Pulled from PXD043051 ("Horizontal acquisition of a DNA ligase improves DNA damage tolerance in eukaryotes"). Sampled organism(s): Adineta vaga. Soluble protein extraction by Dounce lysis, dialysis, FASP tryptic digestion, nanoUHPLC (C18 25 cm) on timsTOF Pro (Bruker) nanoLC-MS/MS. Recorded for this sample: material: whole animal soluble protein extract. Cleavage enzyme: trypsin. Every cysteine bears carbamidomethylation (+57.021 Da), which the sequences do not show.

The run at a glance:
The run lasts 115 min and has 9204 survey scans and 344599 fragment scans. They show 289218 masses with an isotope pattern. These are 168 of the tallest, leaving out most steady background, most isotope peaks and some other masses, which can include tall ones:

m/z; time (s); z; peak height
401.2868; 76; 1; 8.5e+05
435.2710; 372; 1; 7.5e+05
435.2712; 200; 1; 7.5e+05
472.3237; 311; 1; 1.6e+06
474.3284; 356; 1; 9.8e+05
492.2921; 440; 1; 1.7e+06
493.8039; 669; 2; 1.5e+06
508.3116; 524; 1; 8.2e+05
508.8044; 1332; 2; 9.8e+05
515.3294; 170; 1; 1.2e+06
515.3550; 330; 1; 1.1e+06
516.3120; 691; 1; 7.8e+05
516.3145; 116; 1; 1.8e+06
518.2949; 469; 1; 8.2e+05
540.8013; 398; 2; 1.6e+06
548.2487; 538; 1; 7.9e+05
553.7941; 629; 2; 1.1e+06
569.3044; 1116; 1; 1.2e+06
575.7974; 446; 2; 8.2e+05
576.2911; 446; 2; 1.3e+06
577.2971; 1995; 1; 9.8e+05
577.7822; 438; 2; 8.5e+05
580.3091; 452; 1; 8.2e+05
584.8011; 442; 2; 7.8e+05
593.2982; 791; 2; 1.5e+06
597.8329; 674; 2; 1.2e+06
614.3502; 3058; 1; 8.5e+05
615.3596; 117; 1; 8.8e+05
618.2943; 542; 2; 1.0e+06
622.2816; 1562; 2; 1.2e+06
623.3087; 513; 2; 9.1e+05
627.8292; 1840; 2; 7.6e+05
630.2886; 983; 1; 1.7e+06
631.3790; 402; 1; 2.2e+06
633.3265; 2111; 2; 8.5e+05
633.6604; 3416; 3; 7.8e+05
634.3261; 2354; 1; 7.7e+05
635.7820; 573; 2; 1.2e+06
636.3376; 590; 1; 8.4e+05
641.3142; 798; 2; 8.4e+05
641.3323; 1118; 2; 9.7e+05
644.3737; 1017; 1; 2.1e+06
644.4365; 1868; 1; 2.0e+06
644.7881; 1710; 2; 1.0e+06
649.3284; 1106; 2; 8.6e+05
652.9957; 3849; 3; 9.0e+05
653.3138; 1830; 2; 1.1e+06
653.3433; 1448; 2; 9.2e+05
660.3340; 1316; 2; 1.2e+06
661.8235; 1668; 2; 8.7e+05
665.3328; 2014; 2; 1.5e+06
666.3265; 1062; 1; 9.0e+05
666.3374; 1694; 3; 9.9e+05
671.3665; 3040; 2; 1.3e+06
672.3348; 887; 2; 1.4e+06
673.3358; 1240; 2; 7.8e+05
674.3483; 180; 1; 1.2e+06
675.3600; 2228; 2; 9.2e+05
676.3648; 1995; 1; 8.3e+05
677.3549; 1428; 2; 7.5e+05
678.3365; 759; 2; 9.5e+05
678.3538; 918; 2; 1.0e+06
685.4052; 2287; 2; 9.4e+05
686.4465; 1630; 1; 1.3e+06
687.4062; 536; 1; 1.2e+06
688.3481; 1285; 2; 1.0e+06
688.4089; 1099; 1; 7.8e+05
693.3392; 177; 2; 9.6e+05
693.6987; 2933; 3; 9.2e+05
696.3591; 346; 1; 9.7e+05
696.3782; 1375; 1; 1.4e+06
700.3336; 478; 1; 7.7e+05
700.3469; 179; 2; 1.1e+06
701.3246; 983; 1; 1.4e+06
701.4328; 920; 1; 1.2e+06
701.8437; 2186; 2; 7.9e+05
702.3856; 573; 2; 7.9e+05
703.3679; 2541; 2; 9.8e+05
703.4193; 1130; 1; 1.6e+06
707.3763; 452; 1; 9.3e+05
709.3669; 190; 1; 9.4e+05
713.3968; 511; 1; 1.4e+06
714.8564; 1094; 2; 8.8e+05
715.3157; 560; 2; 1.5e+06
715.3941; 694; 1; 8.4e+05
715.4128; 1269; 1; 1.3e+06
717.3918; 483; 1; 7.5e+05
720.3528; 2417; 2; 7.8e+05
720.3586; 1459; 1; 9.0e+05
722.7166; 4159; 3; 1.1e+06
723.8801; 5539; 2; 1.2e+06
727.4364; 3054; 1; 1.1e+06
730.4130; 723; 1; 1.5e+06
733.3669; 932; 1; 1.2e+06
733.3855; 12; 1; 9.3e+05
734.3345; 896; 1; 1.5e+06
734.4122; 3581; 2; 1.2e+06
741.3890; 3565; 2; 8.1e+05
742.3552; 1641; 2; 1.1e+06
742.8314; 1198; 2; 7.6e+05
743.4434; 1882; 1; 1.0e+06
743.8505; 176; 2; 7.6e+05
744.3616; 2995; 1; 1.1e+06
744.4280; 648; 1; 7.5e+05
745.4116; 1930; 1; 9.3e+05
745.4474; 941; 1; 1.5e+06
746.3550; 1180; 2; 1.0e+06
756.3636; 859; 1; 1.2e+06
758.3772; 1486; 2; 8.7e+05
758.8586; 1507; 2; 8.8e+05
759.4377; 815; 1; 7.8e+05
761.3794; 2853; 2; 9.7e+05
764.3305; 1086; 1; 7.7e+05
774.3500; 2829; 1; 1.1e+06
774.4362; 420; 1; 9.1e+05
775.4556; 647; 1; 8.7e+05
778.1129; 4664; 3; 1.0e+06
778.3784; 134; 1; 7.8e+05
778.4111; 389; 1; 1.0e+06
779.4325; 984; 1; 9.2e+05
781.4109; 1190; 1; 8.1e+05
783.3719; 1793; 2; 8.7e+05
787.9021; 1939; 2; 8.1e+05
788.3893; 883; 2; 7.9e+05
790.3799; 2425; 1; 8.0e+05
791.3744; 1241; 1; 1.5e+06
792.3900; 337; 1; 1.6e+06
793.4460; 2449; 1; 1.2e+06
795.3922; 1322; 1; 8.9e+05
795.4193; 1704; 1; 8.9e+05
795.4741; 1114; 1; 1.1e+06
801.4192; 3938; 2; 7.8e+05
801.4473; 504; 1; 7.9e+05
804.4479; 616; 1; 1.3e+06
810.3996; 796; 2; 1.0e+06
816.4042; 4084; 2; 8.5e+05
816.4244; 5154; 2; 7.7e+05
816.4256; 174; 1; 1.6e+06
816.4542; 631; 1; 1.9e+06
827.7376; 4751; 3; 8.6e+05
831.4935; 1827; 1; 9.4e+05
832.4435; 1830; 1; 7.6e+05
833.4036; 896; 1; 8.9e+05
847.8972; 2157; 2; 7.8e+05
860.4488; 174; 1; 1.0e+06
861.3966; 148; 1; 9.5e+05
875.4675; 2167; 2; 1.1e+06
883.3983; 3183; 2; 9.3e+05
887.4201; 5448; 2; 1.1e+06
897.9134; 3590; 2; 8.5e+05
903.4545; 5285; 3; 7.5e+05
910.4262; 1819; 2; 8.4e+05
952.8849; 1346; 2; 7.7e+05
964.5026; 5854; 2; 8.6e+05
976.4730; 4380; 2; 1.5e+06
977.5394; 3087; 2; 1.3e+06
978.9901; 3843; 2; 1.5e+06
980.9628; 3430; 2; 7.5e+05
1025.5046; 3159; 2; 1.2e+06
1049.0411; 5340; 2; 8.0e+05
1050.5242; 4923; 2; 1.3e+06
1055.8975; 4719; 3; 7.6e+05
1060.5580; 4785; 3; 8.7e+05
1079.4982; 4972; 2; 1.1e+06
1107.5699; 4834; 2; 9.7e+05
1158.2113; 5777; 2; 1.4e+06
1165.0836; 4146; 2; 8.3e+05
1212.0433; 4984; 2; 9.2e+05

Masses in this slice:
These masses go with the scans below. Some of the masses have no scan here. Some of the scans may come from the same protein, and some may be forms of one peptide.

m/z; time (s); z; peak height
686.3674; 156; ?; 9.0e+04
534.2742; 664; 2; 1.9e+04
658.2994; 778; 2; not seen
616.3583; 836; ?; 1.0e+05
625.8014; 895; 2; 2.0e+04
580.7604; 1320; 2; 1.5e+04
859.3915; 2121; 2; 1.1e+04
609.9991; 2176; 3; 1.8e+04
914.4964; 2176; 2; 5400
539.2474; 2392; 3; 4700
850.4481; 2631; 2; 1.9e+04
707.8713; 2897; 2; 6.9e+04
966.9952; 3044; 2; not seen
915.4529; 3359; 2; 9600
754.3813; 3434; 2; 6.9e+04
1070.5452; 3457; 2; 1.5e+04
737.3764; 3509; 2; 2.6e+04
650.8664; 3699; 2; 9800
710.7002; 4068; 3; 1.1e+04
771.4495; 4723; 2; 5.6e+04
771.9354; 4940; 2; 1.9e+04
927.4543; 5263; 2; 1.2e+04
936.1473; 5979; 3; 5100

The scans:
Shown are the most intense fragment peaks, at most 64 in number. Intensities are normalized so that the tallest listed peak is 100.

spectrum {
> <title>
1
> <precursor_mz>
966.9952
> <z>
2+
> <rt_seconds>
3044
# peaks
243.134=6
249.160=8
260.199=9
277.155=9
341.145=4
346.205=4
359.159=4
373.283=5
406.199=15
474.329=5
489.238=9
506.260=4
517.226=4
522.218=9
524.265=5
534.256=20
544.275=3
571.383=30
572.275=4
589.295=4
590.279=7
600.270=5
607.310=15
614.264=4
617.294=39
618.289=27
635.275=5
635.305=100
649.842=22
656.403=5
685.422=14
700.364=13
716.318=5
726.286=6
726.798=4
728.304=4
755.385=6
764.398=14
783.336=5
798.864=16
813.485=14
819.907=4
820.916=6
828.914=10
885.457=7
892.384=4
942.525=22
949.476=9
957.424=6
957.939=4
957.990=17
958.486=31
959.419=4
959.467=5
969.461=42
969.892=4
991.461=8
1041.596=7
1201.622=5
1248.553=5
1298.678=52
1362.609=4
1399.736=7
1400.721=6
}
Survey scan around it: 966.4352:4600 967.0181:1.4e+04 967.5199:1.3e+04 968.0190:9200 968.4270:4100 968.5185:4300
Peptide: YLEQTPCVEQNPTIIK, probability 99%
Protein: DNA-directed RNA polymerase III subunit RPC9 (EDS130_LOCUS28897, A0A815BD20, Adineta ricciae)
Marked peaks:
635.31 → b5
1298.68 → y11
617.29 → b5-H2O
958.49 → p-NH3(2+)
571.38 → y5
649.84 → y11(2+)
942.53 → y8
534.26 → b4
957.99 → p-H2O(2+)
607.31 → a5
406.20 → b3
685.42 → y6
764.40 → y13(2+)
813.49 → y7
700.36 → y12(2+)
828.91 → y14(2+)
277.16 → b2
260.20 → y2
249.16 → a2
991.46 → b8
1041.60 → y9
885.46 → y15(2+)
1399.74 → y12
243.13 → internal LE
755.39 → y13-H2O(2+)
1248.55 → b10
1201.62 → y10
373.28 → y3
474.33 → y4
819.91 → y14-H2O(2+)
341.15 → internal EQT-H2O
728.30 → internal PCVEQN
517.23 → b4-NH3
359.16 → internal EQT
892.38 → b7
506.26 → a4
1362.61 → b11
614.26 → internal PCVEQ

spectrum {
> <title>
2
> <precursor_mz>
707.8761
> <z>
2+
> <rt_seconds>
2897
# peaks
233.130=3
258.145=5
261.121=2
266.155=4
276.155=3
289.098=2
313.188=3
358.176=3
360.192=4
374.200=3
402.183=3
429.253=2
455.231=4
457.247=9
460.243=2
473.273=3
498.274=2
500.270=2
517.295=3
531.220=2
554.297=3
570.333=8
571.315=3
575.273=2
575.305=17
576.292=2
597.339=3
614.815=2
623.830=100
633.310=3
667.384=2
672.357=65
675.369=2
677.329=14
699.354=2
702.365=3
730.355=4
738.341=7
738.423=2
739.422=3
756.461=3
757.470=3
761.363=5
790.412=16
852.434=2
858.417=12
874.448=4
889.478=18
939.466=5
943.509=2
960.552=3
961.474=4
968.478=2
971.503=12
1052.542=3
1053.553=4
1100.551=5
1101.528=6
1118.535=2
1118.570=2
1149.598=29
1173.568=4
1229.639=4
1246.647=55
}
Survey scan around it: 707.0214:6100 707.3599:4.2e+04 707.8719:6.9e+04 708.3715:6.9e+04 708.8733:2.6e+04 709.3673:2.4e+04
Peptide: APPPYVICQIEK, probability 99%
Protein: PDZ domain-containing protein (EDS130_LOCUS11313, A0A814BSH4, Adineta ricciae)
Marked peaks:
623.83 → y10(2+)
672.36 → y11(2+)
1246.65 → y10
1149.60 → y9
889.48 → y7
575.31 → y9(2+)
790.41 → y6
677.33 → y5
457.25 → internal PPYV
258.15 → y2-H2O
761.36 → internal PYVICQ
266.16 → b3
360.19 → internal PYV
1053.55 → y8 iso1
730.36 → internal PPYVIC
455.23 → internal PPPY
1229.64 → y10-NH3
1052.54 → y8
358.18 → internal PPY
473.27 → internal PYVI
517.30 → y4
402.18 → internal ICQ
554.30 → internal PPPYV
233.13 → internal PY-CO
633.31 → internal PYVIC
276.16 → y2
261.12 → internal PY
531.22 → internal CQIE
667.38 → internal PPPYVI
699.35 → p-NH3(2+)
738.42 → b7
614.82 → y10-H2O(2+)
500.27 → y4-NH3
289.10 → internal CQ

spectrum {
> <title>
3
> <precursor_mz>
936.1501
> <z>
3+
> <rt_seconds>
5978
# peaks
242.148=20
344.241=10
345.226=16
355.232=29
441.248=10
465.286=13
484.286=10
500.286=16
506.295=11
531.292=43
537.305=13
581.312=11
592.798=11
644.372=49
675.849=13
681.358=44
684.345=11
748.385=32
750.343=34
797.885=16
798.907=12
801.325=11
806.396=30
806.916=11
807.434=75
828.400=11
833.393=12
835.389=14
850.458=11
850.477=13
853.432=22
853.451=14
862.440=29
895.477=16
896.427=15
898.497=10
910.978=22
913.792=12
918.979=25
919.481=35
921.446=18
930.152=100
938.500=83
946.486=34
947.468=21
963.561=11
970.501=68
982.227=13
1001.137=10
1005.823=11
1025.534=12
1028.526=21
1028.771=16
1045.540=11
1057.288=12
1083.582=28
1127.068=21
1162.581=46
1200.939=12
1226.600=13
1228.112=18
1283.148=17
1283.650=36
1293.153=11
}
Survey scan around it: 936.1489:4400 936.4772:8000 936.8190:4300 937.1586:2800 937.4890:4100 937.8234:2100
Peptide: QLLQAYAEEHAIQDLLYYLADGLR, probability 99%
Protein: Tumor susceptibility gene 101 protein (QVE165_LOCUS43420, A0A815TDQ2, Adineta steineri)
Marked peaks:
930.15 → p-H2O(3+)
807.43 → y7
970.50 → y8
644.37 → y6
1162.58 → y20(2+)
531.29 → y5
1283.65 → y22(2+) iso1
919.48 → b16(2+) iso1
748.39 → b13(2+)
862.44 → b15(2+)
355.23 → b3
1083.58 → y9
918.98 → b16(2+)
853.43 → b15-H2O(2+)
1127.07 → y19(2+)
242.15 → b2
1283.15 → y22(2+)
345.23 → y3
537.31 → b5-NH3
1226.60 → y21(2+)
675.85 → b12-NH3(2+)
465.29 → b4-H2O
1045.54 → y18(2+)
684.35 → b12(2+)

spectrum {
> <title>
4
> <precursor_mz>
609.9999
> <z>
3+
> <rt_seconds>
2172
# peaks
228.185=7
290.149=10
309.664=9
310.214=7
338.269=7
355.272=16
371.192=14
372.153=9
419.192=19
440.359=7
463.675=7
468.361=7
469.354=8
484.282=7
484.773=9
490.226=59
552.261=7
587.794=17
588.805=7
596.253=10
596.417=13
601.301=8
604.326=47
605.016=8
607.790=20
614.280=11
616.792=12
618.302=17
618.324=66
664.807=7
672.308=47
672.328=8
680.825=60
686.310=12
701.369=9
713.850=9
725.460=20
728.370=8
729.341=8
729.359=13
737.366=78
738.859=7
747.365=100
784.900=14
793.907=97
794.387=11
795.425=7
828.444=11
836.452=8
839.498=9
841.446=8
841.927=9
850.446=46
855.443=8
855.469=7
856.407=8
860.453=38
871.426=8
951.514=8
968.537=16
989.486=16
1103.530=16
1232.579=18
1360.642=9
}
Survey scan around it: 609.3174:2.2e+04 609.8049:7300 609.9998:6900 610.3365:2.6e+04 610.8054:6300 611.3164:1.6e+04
Peptide: KLLIQENELEKAEDR, probability 99%
Protein: Tropomyosin (EDS130_LOCUS19065, A0A814MSA9, Adineta ricciae)
Marked peaks:
747.37 → y6
793.91 → y13(2+)
737.37 → y12(2+)
618.32 → y5
680.83 → y11(2+)
490.23 → y4
604.33 → p-NH3(3+)
672.31 → y11-NH3(2+)
850.45 → y14(2+)
860.45 → y7
725.46 → b6
607.79 → y10-H2O(2+)
419.19 → y3
1232.58 → y10
989.49 → y8
1103.53 → y9
968.54 → b8
355.27 → b3
784.90 → y13-H2O(2+)
371.19 → internal IQE
596.42 → b5
729.36 → y6-H2O
616.79 → y10(2+)
290.15 → y2
839.50 → b7
309.66 → y5(2+)
372.15 → internal QEN
841.93 → y14-NH3(2+)
1360.64 → y11
484.77 → b8(2+)
728.37 → y12-H2O(2+)
841.45 → y14-H2O(2+)
951.51 → b8-NH3
601.30 → y5-NH3
468.36 → b4
440.36 → a4
552.26 → y9(2+)

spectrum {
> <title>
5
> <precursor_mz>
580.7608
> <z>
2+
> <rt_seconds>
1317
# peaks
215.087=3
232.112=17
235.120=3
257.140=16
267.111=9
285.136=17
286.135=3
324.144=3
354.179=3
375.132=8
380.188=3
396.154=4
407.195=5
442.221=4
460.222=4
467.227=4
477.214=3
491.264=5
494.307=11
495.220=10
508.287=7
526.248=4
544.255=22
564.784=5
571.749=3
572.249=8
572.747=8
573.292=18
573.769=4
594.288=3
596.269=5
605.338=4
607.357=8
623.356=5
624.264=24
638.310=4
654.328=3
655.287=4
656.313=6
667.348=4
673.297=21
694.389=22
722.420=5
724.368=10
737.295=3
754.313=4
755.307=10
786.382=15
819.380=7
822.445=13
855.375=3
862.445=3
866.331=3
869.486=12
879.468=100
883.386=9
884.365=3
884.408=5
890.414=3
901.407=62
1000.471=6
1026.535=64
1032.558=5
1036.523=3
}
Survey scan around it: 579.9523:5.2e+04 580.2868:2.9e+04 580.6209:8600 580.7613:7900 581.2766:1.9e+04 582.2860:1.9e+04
Peptide: CVDLEHEMK, probability 99%
Protein: Tropomyosin (EDS130_LOCUS19065, A0A814MSA9, Adineta ricciae)
Marked peaks:
901.41 → y7
544.26 → y4
673.30 → y5
232.11 → a2
786.38 → y6
495.22 → internal DLEH
572.75 → p-NH3(2+) iso1
375.13 → b3
572.25 → p-NH3(2+)
1000.47 → y8
407.20 → y3
396.15 → internal EHE
655.29 → y5-H2O
526.25 → y4-H2O
754.31 → b6
571.75 → p-H2O(2+)

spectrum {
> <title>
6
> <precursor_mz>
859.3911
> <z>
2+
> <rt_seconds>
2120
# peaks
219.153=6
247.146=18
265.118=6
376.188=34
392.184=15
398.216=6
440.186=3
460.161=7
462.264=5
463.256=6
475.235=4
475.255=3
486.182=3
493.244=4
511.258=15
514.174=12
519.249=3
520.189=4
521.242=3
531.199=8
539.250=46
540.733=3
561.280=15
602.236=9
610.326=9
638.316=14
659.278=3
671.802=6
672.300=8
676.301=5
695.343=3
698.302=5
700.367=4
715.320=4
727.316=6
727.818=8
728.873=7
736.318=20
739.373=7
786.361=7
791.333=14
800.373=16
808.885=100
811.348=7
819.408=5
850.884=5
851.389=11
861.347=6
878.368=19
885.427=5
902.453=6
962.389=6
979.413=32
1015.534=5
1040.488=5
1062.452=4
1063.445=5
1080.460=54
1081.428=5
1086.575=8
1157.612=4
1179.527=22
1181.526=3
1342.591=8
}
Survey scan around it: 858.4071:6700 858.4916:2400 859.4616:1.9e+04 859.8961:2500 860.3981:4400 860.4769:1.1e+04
Peptide: FVEYVTTSDDYKNH, probability 99%
Protein: EF-hand domain-containing protein (XAT740_LOCUS10709, A0A814DB34, Adineta ricciae)
Marked peaks:
1080.46 → y9
539.25 → b4
376.19 → b3
979.41 → y8
1179.53 → y10
736.32 → y12(2+)
878.37 → y7
247.15 → b2
511.26 → a4
561.28 → y4
392.18 → internal VEY
638.32 → b5
791.33 → y6
851.39 → p-NH3(2+) iso1
610.33 → a5
1342.59 → y11
727.82 → y12-NH3(2+)
672.30 → y11(2+) iso1
739.37 → b6
962.39 → y8-NH3
861.35 → y7-NH3
671.80 → y11(2+)
727.32 → y12-H2O(2+)
219.15 → a2
398.22 → y3
850.88 → p-NH3(2+)
676.30 → y5
1063.45 → y9-NH3
1062.45 → y9-H2O
540.73 → y9(2+)
659.28 → y5-NH3
521.24 → b4-H2O

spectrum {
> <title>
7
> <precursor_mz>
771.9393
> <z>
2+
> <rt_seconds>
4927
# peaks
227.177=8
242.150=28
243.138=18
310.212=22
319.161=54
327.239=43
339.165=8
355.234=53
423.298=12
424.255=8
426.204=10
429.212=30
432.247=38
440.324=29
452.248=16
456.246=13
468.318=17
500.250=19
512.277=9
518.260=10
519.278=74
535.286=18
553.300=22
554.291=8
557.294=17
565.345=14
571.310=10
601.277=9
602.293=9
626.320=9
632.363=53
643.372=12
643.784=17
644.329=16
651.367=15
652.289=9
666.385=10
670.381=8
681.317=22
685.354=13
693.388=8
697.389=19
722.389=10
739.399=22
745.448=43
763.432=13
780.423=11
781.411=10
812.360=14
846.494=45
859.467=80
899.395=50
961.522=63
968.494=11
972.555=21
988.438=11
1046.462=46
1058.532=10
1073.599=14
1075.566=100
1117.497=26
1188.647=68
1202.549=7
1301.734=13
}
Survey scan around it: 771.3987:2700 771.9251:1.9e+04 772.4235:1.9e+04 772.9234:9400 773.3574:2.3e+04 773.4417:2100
Peptide: AGLLLNDTLLSIN[Deamidated]GK, probability 65% / AGLLINDTLLSIN[Deamidated]GK, probability 30%
I/L variants: identical fragment masses.
Protein: PDZ domain-containing protein (EDS130_LOCUS11313, A0A814BSH4, Adineta ricciae)
Marked peaks under the best match:
1075.57 → y10
519.28 → y5
1188.65 → y11
961.52 → y9
319.16 → y3
355.23 → b4
632.36 → y6
846.49 → y8
327.24 → a4
745.45 → y7
432.25 → y4
440.32 → a5
242.15 → b3
697.39 → b7
468.32 → b5
651.37 → y12(2+)
763.43 → p-NH3(2+)
456.25 → internal LLND
1301.73 → y12
780.42 → b8-H2O
781.41 → b8-NH3
1058.53 → y10-NH3
227.18 → internal LL

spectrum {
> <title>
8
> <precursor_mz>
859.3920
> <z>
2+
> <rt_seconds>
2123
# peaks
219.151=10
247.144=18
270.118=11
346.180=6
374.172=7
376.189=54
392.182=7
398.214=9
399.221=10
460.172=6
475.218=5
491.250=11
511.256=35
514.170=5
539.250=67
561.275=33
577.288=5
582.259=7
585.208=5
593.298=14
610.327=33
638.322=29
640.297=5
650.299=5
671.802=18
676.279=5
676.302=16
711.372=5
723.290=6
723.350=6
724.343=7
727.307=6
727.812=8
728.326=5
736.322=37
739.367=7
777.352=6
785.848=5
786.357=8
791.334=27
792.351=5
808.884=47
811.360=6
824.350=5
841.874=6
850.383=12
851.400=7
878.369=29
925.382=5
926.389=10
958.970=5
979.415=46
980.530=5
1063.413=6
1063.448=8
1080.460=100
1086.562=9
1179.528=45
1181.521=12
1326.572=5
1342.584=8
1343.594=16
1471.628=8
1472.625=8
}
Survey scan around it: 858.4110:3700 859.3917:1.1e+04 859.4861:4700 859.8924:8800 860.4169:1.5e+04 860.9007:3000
Same precursor as scan 6 and at about the same time. The peaks in common include scan 6's y6, y7, y8, y9, y10, y11, y11(2+) and y12(2+).
Peptide: FVEYVTTSDDYKNH, probability 99%
Protein: EF-hand domain-containing protein (XAT740_LOCUS10709, A0A814DB34, Adineta ricciae)
Marked peaks:
1080.46 → y9
539.25 → b4
376.19 → b3
979.42 → y8
1179.53 → y10
736.32 → y12(2+)
511.26 → a4
561.28 → y4
610.33 → a5
878.37 → y7
638.32 → b5
791.33 → y6
247.14 → b2
671.80 → y11(2+)
676.30 → y5
850.38 → p-H2O(2+)
270.12 → y2
491.25 → internal VEYV
219.15 → a2
398.21 → y3
1063.45 → y9-NH3
1472.63 → y12 iso1
1471.63 → y12
727.81 → y12-NH3(2+)
1342.58 → y11
374.17 → internal VEY-H2O
739.37 → b6
392.18 → internal VEY
727.31 → y12-H2O(2+)
777.35 → y13-NH3(2+)
785.85 → y13(2+)
711.37 → a6

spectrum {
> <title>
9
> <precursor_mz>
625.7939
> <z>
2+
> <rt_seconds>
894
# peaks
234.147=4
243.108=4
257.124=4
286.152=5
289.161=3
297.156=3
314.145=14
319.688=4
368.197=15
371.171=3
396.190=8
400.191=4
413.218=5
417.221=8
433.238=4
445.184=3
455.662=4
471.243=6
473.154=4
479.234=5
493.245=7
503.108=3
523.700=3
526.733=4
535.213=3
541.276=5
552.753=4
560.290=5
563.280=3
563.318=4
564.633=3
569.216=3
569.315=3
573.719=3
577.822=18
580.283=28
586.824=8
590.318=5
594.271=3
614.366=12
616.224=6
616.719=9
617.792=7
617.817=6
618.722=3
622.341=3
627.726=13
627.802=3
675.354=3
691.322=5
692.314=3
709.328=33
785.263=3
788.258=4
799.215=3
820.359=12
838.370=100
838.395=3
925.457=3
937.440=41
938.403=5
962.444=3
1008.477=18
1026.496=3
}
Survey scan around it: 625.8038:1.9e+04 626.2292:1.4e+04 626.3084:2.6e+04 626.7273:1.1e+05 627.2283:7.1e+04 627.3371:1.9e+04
Peptide: GANAVEEYQNR, probability 99%
Protein: PDZ domain-containing protein (EDS130_LOCUS11313, A0A814BSH4, Adineta ricciae)
Marked peaks:
838.37 → y6
937.44 → y7
709.33 → y5
580.28 → y4
1008.48 → y8
314.15 → b4
820.36 → y6-H2O
417.22 → y3
396.19 → b5-NH3
286.15 → a4
691.32 → y5-H2O
413.22 → b5
257.12 → internal ANA
552.75 → y9-H2O(2+)
400.19 → y3-NH3
243.11 → b3
289.16 → y2
535.21 → internal EYQN

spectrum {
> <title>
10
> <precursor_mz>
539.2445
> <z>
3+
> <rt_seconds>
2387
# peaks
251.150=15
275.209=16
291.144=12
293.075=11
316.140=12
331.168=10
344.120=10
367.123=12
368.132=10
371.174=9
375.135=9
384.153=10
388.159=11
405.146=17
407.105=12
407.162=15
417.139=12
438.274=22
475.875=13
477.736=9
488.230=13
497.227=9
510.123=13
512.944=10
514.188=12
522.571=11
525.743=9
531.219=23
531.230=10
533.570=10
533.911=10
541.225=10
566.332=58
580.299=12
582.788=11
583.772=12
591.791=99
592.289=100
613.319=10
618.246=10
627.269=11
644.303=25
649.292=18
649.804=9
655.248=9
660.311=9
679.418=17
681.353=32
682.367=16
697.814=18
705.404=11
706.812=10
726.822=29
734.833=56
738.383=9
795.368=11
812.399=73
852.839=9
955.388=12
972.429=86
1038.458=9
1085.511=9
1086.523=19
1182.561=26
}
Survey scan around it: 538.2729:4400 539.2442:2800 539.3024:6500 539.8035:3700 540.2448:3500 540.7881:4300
Peptide: FGNDPLCMDQYKK, probability 75%
Marked peaks:
592.29 → y9(2+) iso1
591.79 → y9(2+)
972.43 → y7
812.40 → y6
566.33 → y4
734.83 → y12(2+)
681.35 → y5
1182.56 → y9
644.30 → b6
531.22 → b5
438.27 → y3
649.29 → y10(2+)
697.81 → y11-NH3(2+)
275.21 → y2
417.14 → b4-NH3
514.19 → b5-NH3
291.14 → a3
955.39 → y7-NH3
407.11 → internal CMD
582.79 → y9-H2O(2+)
627.27 → b6-NH3
795.37 → y6-NH3
384.15 → internal GNDP
533.57 → p-NH3(3+)
371.17 → internal PLC
375.14 → internal MDQ
1085.51 → y8

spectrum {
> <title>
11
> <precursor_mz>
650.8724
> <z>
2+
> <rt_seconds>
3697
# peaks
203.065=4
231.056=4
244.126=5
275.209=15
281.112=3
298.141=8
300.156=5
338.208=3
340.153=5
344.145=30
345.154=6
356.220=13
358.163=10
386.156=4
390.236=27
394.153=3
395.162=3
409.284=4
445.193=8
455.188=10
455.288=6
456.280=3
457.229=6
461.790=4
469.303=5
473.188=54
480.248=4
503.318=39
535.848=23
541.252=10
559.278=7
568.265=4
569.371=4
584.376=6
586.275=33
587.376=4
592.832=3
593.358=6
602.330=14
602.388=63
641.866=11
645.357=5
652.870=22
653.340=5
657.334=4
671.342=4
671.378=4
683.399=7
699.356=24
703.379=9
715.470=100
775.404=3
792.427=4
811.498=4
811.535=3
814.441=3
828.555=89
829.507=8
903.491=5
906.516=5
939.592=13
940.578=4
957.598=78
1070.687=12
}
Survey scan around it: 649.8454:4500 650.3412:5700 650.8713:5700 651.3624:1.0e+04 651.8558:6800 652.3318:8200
Peptide: DDLELLVLDKK, probability 99%
Protein: PDZ domain-containing protein (EDS130_LOCUS11313, A0A814BSH4, Adineta ricciae)
Marked peaks:
715.47 → y6
828.56 → y7
957.60 → y8
602.39 → y5
473.19 → b4
503.32 → y4
586.28 → b5
344.15 → b3
390.24 → y3
699.36 → b6
535.85 → y9(2+)
275.21 → y2
356.22 → internal LEL
939.59 → y8-H2O
1070.69 → y9
641.87 → p-H2O(2+)
358.16 → internal DLE
445.19 → a4
593.36 → y10(2+)
455.29 → internal ELLV
584.38 → y5-H2O
469.30 → internal LELL
340.15 → internal DLE-H2O
203.07 → a2
568.27 → b5-H2O
940.58 → y8-NH3
338.21 → internal LEL-H2O
456.28 → internal VLDK
811.54 → y7-NH3

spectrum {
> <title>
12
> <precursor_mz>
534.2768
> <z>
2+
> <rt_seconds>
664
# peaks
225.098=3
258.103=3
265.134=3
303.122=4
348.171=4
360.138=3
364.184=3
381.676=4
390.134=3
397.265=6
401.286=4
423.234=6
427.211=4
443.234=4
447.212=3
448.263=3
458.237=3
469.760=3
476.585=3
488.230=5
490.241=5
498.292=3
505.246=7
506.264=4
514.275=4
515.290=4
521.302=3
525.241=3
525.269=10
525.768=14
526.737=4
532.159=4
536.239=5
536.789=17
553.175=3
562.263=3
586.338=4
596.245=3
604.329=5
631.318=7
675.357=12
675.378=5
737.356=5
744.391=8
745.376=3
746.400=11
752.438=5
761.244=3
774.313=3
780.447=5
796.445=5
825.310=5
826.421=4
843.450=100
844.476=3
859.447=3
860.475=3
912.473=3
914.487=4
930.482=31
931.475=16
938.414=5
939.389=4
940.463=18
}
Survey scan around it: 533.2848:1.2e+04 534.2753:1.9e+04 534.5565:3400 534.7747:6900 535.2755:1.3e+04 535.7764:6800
Peptide: HSPAAVCGLR, probability 98%
Protein: PDZ domain-containing protein (EDS130_LOCUS11313, A0A814BSH4, Adineta ricciae)
Marked peaks:
843.45 → y8
930.48 → y9
525.77 → p-NH3(2+)
675.36 → y6
746.40 → y7
525.27 → p-H2O(2+)
505.25 → y4
604.33 → y5
488.23 → y4-NH3
826.42 → y8-NH3
381.68 → b8-H2O(2+)
912.47 → y9-H2O
225.10 → b2
447.21 → b9(2+)

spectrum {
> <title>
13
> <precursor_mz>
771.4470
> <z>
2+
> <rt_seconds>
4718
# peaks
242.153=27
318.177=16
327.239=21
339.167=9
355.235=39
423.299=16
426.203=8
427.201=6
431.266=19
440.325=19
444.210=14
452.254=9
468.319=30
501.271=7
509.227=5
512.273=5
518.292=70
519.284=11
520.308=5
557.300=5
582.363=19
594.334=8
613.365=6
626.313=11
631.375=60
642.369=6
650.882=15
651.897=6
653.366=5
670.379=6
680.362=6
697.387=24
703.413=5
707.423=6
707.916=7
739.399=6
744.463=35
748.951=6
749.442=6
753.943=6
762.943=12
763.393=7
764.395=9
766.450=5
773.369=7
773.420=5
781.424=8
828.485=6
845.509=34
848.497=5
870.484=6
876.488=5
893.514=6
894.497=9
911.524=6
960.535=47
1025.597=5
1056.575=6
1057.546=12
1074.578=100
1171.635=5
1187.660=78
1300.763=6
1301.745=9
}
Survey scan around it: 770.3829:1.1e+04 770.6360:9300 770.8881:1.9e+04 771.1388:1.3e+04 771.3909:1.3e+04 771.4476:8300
Peptide: AGLLLNDTLLSINGK, probability 65% / AGLLINDTLLSINGK, probability 35%
I/L variants: identical fragment masses.
Protein: PDZ domain-containing protein (EDS130_LOCUS11313, A0A814BSH4, Adineta ricciae)
Marked peaks under the best match:
1074.58 → y10
1187.66 → y11
518.29 → y5
631.38 → y6
960.54 → y9
355.24 → b4
744.46 → y7
845.51 → y8
468.32 → b5
242.15 → b3
697.39 → b7
327.24 → a4
440.33 → a5
582.36 → b6
431.27 → y4
318.18 → y3
650.88 → y12(2+)
444.21 → internal LNDT
1057.55 → y10-NH3
762.94 → p-NH3(2+)
894.50 → b9-NH3
781.42 → b8-NH3
594.33 → y11(2+)
501.27 → y5-NH3
1056.58 → y10-H2O
642.37 → y12-NH3(2+)
911.52 → b9
828.49 → y8-NH3
893.51 → b9-H2O
707.42 → y13(2+)
613.37 → y6-H2O
1300.76 → y12
680.36 → b7-NH3

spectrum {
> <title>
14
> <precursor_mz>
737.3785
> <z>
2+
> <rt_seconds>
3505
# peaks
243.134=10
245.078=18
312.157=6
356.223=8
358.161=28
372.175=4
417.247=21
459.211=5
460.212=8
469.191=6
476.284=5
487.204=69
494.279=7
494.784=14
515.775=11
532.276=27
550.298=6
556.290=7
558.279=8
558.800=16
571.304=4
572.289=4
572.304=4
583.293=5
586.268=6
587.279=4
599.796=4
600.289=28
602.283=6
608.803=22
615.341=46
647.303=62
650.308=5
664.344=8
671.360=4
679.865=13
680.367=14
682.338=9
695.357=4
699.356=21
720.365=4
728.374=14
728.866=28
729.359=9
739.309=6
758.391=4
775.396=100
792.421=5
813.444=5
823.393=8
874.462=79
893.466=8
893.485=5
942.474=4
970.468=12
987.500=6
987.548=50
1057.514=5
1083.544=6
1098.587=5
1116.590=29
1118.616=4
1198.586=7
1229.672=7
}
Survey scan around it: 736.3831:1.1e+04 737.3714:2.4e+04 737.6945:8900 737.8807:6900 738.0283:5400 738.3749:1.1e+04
Peptide: DELELVKDDLER, probability 99%
Protein: Tropomyosin (EDS130_LOCUS19065, A0A814MSA9, Adineta ricciae)
Marked peaks:
775.40 → y6
874.46 → y7
487.20 → b4
647.30 → y5
987.55 → y8
615.34 → y10(2+)
1116.59 → y9
728.87 → p-NH3(2+)
358.16 → b3
600.29 → b5
532.28 → y4
699.36 → b6
417.25 → y3
245.08 → b2
558.80 → y9(2+)
728.37 → p-H2O(2+)
680.37 → y11(2+) iso1
679.87 → y11(2+)
243.13 → internal EL
494.28 → y8(2+)
1229.67 → y10
469.19 → b4-H2O
1098.59 → y9-H2O
459.21 → a4
1057.51 → b9
942.47 → b8
671.36 → a6
372.18 → internal ELE

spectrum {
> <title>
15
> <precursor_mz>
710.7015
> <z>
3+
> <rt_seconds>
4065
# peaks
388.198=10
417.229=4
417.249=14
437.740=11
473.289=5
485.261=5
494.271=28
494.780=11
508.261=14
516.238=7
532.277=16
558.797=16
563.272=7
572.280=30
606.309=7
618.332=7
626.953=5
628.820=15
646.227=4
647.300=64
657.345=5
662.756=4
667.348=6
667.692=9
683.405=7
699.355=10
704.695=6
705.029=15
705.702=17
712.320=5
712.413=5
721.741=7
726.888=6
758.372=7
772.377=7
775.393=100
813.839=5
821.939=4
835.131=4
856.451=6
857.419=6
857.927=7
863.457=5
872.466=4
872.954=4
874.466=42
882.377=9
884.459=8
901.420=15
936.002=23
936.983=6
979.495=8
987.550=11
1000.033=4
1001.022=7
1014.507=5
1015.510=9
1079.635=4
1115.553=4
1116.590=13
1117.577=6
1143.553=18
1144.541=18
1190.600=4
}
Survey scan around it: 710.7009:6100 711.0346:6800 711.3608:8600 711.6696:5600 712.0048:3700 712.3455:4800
Compared with scan 14, the neutral mass is about 656.34 Da heavier. Recurring here: that scan's y4, y5, y6, y7, y8, y8(2+), y9 and y9(2+). Moved by the same mass: scan 14's b2 to 901.42 (b7 here), b3 to 1014.51 (b8 here), b4 to 1143.55 (b9 here).
Peptide: MQQLRDELELVKDDLER, probability 99%
Protein: Tropomyosin (EDS130_LOCUS19065, A0A814MSA9, Adineta ricciae)
Marked peaks:
775.39 → y6
647.30 → y5
874.47 → y7
572.28 → b9(2+)
494.27 → y8(2+)
936.00 → y15(2+)
1143.55 → b9
532.28 → y4
558.80 → y9(2+)
901.42 → b7
705.03 → p-NH3(3+)
628.82 → b10(2+)
417.25 → y3
1116.59 → y9
987.55 → y8
437.74 → y7(2+)
388.20 → y6(2+)
563.27 → b9-H2O(2+)
772.38 → b6
857.93 → b14(2+) iso1
758.37 → y6-NH3
856.45 → y7-H2O
704.70 → p-H2O(3+)
857.42 → b14(2+)
1014.51 → b8
657.35 → b5
863.46 → y14-NH3(2+)
485.26 → internal ELEL
1000.03 → y16(2+)
1115.55 → a9

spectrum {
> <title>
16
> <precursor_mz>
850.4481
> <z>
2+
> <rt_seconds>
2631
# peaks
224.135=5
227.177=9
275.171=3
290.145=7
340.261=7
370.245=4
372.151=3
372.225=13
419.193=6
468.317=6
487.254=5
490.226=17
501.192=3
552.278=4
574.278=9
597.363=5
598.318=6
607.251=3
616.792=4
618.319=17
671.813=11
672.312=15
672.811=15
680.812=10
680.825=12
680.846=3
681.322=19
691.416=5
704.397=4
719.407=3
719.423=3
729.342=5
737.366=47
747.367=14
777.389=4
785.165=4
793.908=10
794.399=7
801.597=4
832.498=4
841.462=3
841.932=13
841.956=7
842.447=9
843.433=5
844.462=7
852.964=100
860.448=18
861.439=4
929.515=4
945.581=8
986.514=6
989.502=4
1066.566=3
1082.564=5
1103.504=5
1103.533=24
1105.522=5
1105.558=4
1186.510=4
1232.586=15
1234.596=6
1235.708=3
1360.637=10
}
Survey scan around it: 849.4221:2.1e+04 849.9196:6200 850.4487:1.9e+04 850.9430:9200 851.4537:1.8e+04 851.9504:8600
Against scan 4, the neutral mass is about 128.10 Da lighter. The peaks in common include that scan's y8, y9, y10, y10(2+), y11, y11(2+), y12(2+) and y13(2+). Shifted by that mass: scan 4's b3 to 227.18 (b2 here), b4 to 340.26 (b3 here), b5 to 468.32 (b4 here), b6 to 597.36 (b5 here).
Peptide: LLIQENELEKAEDR, probability 99%
Protein: Tropomyosin (EDS130_LOCUS19065, A0A814MSA9, Adineta ricciae)
Marked peaks:
737.37 → y12(2+)
1103.53 → y9
681.32 → y11(2+) iso1
860.45 → y7
490.23 → y4
618.32 → y5
672.81 → y11-NH3(2+) iso1
1232.59 → y10
672.31 → y11-NH3(2+)
747.37 → y6
841.93 → p-NH3(2+)
680.83 → y11(2+)
671.81 → y11-H2O(2+)
793.91 → y13(2+)
1360.64 → y11
842.45 → y7-H2O
227.18 → b2
290.15 → y2
340.26 → b3
468.32 → b4
419.19 → y3
597.36 → b5
729.34 → y6-H2O
1082.56 → b9
843.43 → y7-NH3
616.79 → y10(2+)
989.50 → y8
552.28 → y9(2+)
372.15 → internal QEN
501.19 → internal QENE

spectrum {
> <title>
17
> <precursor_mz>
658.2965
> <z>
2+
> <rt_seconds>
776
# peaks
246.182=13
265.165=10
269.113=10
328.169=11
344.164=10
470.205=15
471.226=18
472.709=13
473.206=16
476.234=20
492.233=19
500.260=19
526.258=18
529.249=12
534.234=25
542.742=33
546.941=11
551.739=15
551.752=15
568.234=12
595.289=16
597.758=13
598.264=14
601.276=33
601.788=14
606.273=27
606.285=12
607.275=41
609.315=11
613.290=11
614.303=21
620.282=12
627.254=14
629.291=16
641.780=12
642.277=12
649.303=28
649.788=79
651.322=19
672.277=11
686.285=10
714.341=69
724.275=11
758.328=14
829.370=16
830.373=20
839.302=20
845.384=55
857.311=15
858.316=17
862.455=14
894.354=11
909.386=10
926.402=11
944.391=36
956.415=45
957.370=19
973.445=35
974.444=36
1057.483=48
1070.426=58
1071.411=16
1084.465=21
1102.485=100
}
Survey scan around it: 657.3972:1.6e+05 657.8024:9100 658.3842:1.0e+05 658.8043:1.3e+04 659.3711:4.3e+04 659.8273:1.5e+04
Peptide: NVEQMTHDDVK, probability 90%
Protein: PDZ domain-containing protein (EDS130_LOCUS11313, A0A814BSH4, Adineta ricciae)
Marked peaks:
1102.49 → y9
649.79 → p-NH3(2+)
714.34 → y6
1070.43 → b9
845.38 → y7
956.42 → y8-NH3
974.44 → y8 iso1
973.45 → y8
542.74 → y9-H2O(2+)
601.28 → y10(2+)
649.30 → p-H2O(2+)
1084.47 → y9-H2O
476.23 → y4
471.23 → b4
595.29 → y5-H2O
551.74 → y9(2+)
246.18 → y2
613.29 → y5
686.29 → b6-NH3

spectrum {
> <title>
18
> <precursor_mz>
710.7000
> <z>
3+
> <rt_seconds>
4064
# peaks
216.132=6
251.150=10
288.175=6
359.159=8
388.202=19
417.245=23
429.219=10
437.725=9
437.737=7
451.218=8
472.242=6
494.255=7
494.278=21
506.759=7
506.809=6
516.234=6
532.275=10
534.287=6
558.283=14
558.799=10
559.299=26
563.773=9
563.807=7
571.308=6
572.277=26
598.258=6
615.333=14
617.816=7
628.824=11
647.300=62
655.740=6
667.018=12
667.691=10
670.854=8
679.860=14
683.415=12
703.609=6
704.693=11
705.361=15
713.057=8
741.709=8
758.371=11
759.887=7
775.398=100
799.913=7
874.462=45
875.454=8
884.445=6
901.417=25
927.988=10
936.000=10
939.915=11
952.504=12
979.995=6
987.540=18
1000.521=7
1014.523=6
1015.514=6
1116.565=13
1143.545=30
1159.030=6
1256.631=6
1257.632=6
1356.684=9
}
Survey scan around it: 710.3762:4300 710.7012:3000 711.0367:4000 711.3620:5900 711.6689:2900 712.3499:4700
Same precursor as scan 15 and at about the same time. The peaks in common include scan 15's y6, y6(2+), y7, y7(2+), y8, y8(2+), y9(2+) and y15(2+).
Peptide: MQQLRDELELVKDDLER, probability 99%
Protein: Tropomyosin (EDS130_LOCUS19065, A0A814MSA9, Adineta ricciae)
Marked peaks:
775.40 → y6
647.30 → y5
874.46 → y7
1143.55 → b9
572.28 → b9(2+)
901.42 → b7
417.25 → y3
494.28 → y8(2+)
388.20 → y6(2+)
987.54 → y8
615.33 → y10(2+)
679.86 → y11(2+)
667.02 → y16(3+)
704.69 → p-H2O(3+)
628.82 → b10(2+)
758.37 → y6-NH3
532.28 → y4
429.22 → y7-NH3(2+)
558.80 → y9(2+)
936.00 → y15(2+)
563.77 → b9-NH3(2+)
670.85 → y11-H2O(2+)
359.16 → internal KDD
451.22 → b7(2+)
437.74 → y7(2+)
799.91 → b13(2+)
1257.63 → b10 iso1
472.24 → internal KDDL
1256.63 → b10
1014.52 → b8

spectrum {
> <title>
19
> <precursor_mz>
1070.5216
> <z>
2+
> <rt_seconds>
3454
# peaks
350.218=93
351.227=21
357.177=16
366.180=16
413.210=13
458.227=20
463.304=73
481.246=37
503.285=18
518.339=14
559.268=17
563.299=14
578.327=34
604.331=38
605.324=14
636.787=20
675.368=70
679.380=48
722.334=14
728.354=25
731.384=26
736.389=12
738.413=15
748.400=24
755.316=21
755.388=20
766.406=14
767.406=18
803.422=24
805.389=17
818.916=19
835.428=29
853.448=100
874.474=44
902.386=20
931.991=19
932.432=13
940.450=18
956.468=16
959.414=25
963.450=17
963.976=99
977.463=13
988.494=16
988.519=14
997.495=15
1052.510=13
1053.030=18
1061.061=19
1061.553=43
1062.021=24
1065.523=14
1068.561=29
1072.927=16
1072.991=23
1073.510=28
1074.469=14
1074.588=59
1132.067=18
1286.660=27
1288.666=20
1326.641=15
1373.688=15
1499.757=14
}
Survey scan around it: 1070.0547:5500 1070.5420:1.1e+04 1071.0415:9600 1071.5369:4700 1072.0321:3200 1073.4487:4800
Peptide: TLEHCNFGLNTVTYETLK, probability 90%
Protein: DNA-directed RNA polymerase III subunit RPC9 (EDS130_LOCUS28897, A0A815BD20, Adineta ricciae)
Marked peaks:
481.25 → b4
1068.56 → y9
959.41 → b8
1062.02 → p-NH3(2+)
755.32 → b6
902.39 → b7
963.45 → y16(2+)
1499.76 → y13
932.43 → b16-NH3(2+)
736.39 → y6-H2O

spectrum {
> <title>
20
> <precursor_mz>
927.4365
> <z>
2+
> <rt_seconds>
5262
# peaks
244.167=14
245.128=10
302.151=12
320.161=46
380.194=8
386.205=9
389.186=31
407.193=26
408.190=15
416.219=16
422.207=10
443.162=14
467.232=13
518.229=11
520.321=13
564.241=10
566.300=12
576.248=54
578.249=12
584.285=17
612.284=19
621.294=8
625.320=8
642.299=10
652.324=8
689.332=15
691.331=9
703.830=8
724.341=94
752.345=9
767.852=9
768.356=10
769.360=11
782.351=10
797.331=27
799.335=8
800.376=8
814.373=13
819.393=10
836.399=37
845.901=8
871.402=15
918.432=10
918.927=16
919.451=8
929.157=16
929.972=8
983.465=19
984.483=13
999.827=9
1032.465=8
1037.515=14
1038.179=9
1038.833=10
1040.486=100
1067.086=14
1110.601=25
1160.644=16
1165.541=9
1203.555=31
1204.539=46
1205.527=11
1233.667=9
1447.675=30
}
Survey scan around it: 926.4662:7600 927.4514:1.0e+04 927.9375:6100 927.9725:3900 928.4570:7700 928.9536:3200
Peptide: FATSPFYGFFLCGDPK, probability 99%
Protein: PDZ domain-containing protein (EDS130_LOCUS11313, A0A814BSH4, Adineta ricciae)
Marked peaks:
1040.49 → y9
724.34 → y12(2+)
576.25 → y5
320.16 → b3
836.40 → y7
1203.56 → y10
389.19 → b4-H2O
1447.68 → y12
407.19 → b4
983.47 → y8
612.28 → internal PFYGF
416.22 → y4
918.93 → p-NH3(2+)
408.19 → internal PFY
689.33 → y6
871.40 → b8
244.17 → y2
814.37 → b7
302.15 → b3-H2O
768.36 → y13(2+) iso1
918.43 → p-H2O(2+)
245.13 → internal PF
767.85 → y13(2+)
1165.54 → b10

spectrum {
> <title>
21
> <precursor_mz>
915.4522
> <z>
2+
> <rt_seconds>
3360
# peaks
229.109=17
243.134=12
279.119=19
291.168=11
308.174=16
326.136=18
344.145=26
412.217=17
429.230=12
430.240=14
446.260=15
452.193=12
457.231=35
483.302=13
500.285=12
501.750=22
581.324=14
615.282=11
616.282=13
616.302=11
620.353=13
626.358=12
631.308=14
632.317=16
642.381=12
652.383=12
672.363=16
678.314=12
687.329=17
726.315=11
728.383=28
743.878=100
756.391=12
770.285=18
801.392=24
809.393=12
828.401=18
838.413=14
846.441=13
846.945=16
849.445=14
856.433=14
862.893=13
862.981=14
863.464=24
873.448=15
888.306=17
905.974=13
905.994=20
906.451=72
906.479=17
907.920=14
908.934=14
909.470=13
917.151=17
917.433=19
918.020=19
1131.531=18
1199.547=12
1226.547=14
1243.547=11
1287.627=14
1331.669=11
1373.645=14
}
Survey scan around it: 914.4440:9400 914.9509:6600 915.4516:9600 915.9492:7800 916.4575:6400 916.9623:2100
Peptide: EVDLLEEELQGERDR, probability 99%
Protein: Tropomyosin (EDS130_LOCUS19065, A0A814MSA9, Adineta ricciae)
Marked peaks:
743.88 → y12(2+)
906.45 → p-H2O(2+)
457.23 → b4
344.15 → b3
801.39 → y13(2+)
501.75 → y8(2+)
326.14 → b3-H2O
1131.53 → y9
828.40 → b7
687.33 → y11(2+)
632.32 → y5
873.45 → y7
856.43 → y7-NH3
1373.65 → y11
429.23 → a4
1243.55 → y10-NH3
615.28 → y5-NH3

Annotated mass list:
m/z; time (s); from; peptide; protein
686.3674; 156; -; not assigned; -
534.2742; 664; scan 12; HSPAAVCGLR; PDZ domain-containing protein (A0A814BSH4)
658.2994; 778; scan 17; NVEQMTHDDVK; PDZ domain-containing protein (A0A814BSH4)
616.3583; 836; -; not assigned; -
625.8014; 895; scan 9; GANAVEEYQNR; PDZ domain-containing protein (A0A814BSH4)
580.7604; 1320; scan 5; CVDLEHEMK; Tropomyosin (A0A814MSA9)
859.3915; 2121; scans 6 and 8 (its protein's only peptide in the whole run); FVEYVTTSDDYKNH; EF-hand domain-containing protein (A0A814DB34) (rests on one peptide)
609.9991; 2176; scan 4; KLLIQENELEKAEDR; Tropomyosin (A0A814MSA9)
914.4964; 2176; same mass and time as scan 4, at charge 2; KLLIQENELEKAEDR; Tropomyosin (A0A814MSA9)
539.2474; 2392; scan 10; FGNDPLCMDQYKK (uncertain); -
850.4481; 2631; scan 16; LLIQENELEKAEDR; Tropomyosin (A0A814MSA9)
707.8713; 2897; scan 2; APPPYVICQIEK; PDZ domain-containing protein (A0A814BSH4)
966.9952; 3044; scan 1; YLEQTPCVEQNPTIIK; DNA-directed RNA polymerase III subunit RPC9 (A0A815BD20)
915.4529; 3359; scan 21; EVDLLEEELQGERDR; Tropomyosin (A0A814MSA9)
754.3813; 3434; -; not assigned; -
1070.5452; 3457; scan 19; TLEHCNFGLNTVTYETLK; DNA-directed RNA polymerase III subunit RPC9 (A0A815BD20)
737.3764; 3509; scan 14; DELELVKDDLER; Tropomyosin (A0A814MSA9)
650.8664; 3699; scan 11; DDLELLVLDKK; PDZ domain-containing protein (A0A814BSH4)
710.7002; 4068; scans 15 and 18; MQQLRDELELVKDDLER; Tropomyosin (A0A814MSA9)
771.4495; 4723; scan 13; AGLLLNDTLLSINGK (I or L uncertain); PDZ domain-containing protein (A0A814BSH4)
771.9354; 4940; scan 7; AGLLLNDTLLSIN[Deamidated]GK (I or L uncertain); PDZ domain-containing protein (A0A814BSH4)
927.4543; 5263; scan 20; FATSPFYGFFLCGDPK; PDZ domain-containing protein (A0A814BSH4)
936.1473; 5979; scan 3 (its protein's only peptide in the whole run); QLLQAYAEEHAIQDLLYYLADGLR; Tumor susceptibility gene 101 protein (A0A815TDQ2) (rests on one peptide)

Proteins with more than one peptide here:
- Scans 1 and 19: 2 peptides of DNA-directed RNA polymerase III subunit RPC9 (EDS130_LOCUS28897, A0A815BD20, Adineta ricciae). These scans cover residues 43-76 of its 148 residues.
- Scans 2, 7, 9, 11, 12, 13, 17 and 20: 7 peptides of PDZ domain-containing protein (EDS130_LOCUS11313, A0A814BSH4, Adineta ricciae). These scans cover residues 1488-1498, 1613-1624, 1631-1645, 1720-1730, 2346-2361, 2374-2383 and 2415-2425 of its 2484 residues.
- Scans 4, 5, 14, 15, 16, 18 and 21: 6 peptides of Tropomyosin (EDS130_LOCUS19065, A0A814MSA9, Adineta ricciae). These scans cover residues 39-55, 157-171, 179-187 and 258-272 of its 290 residues.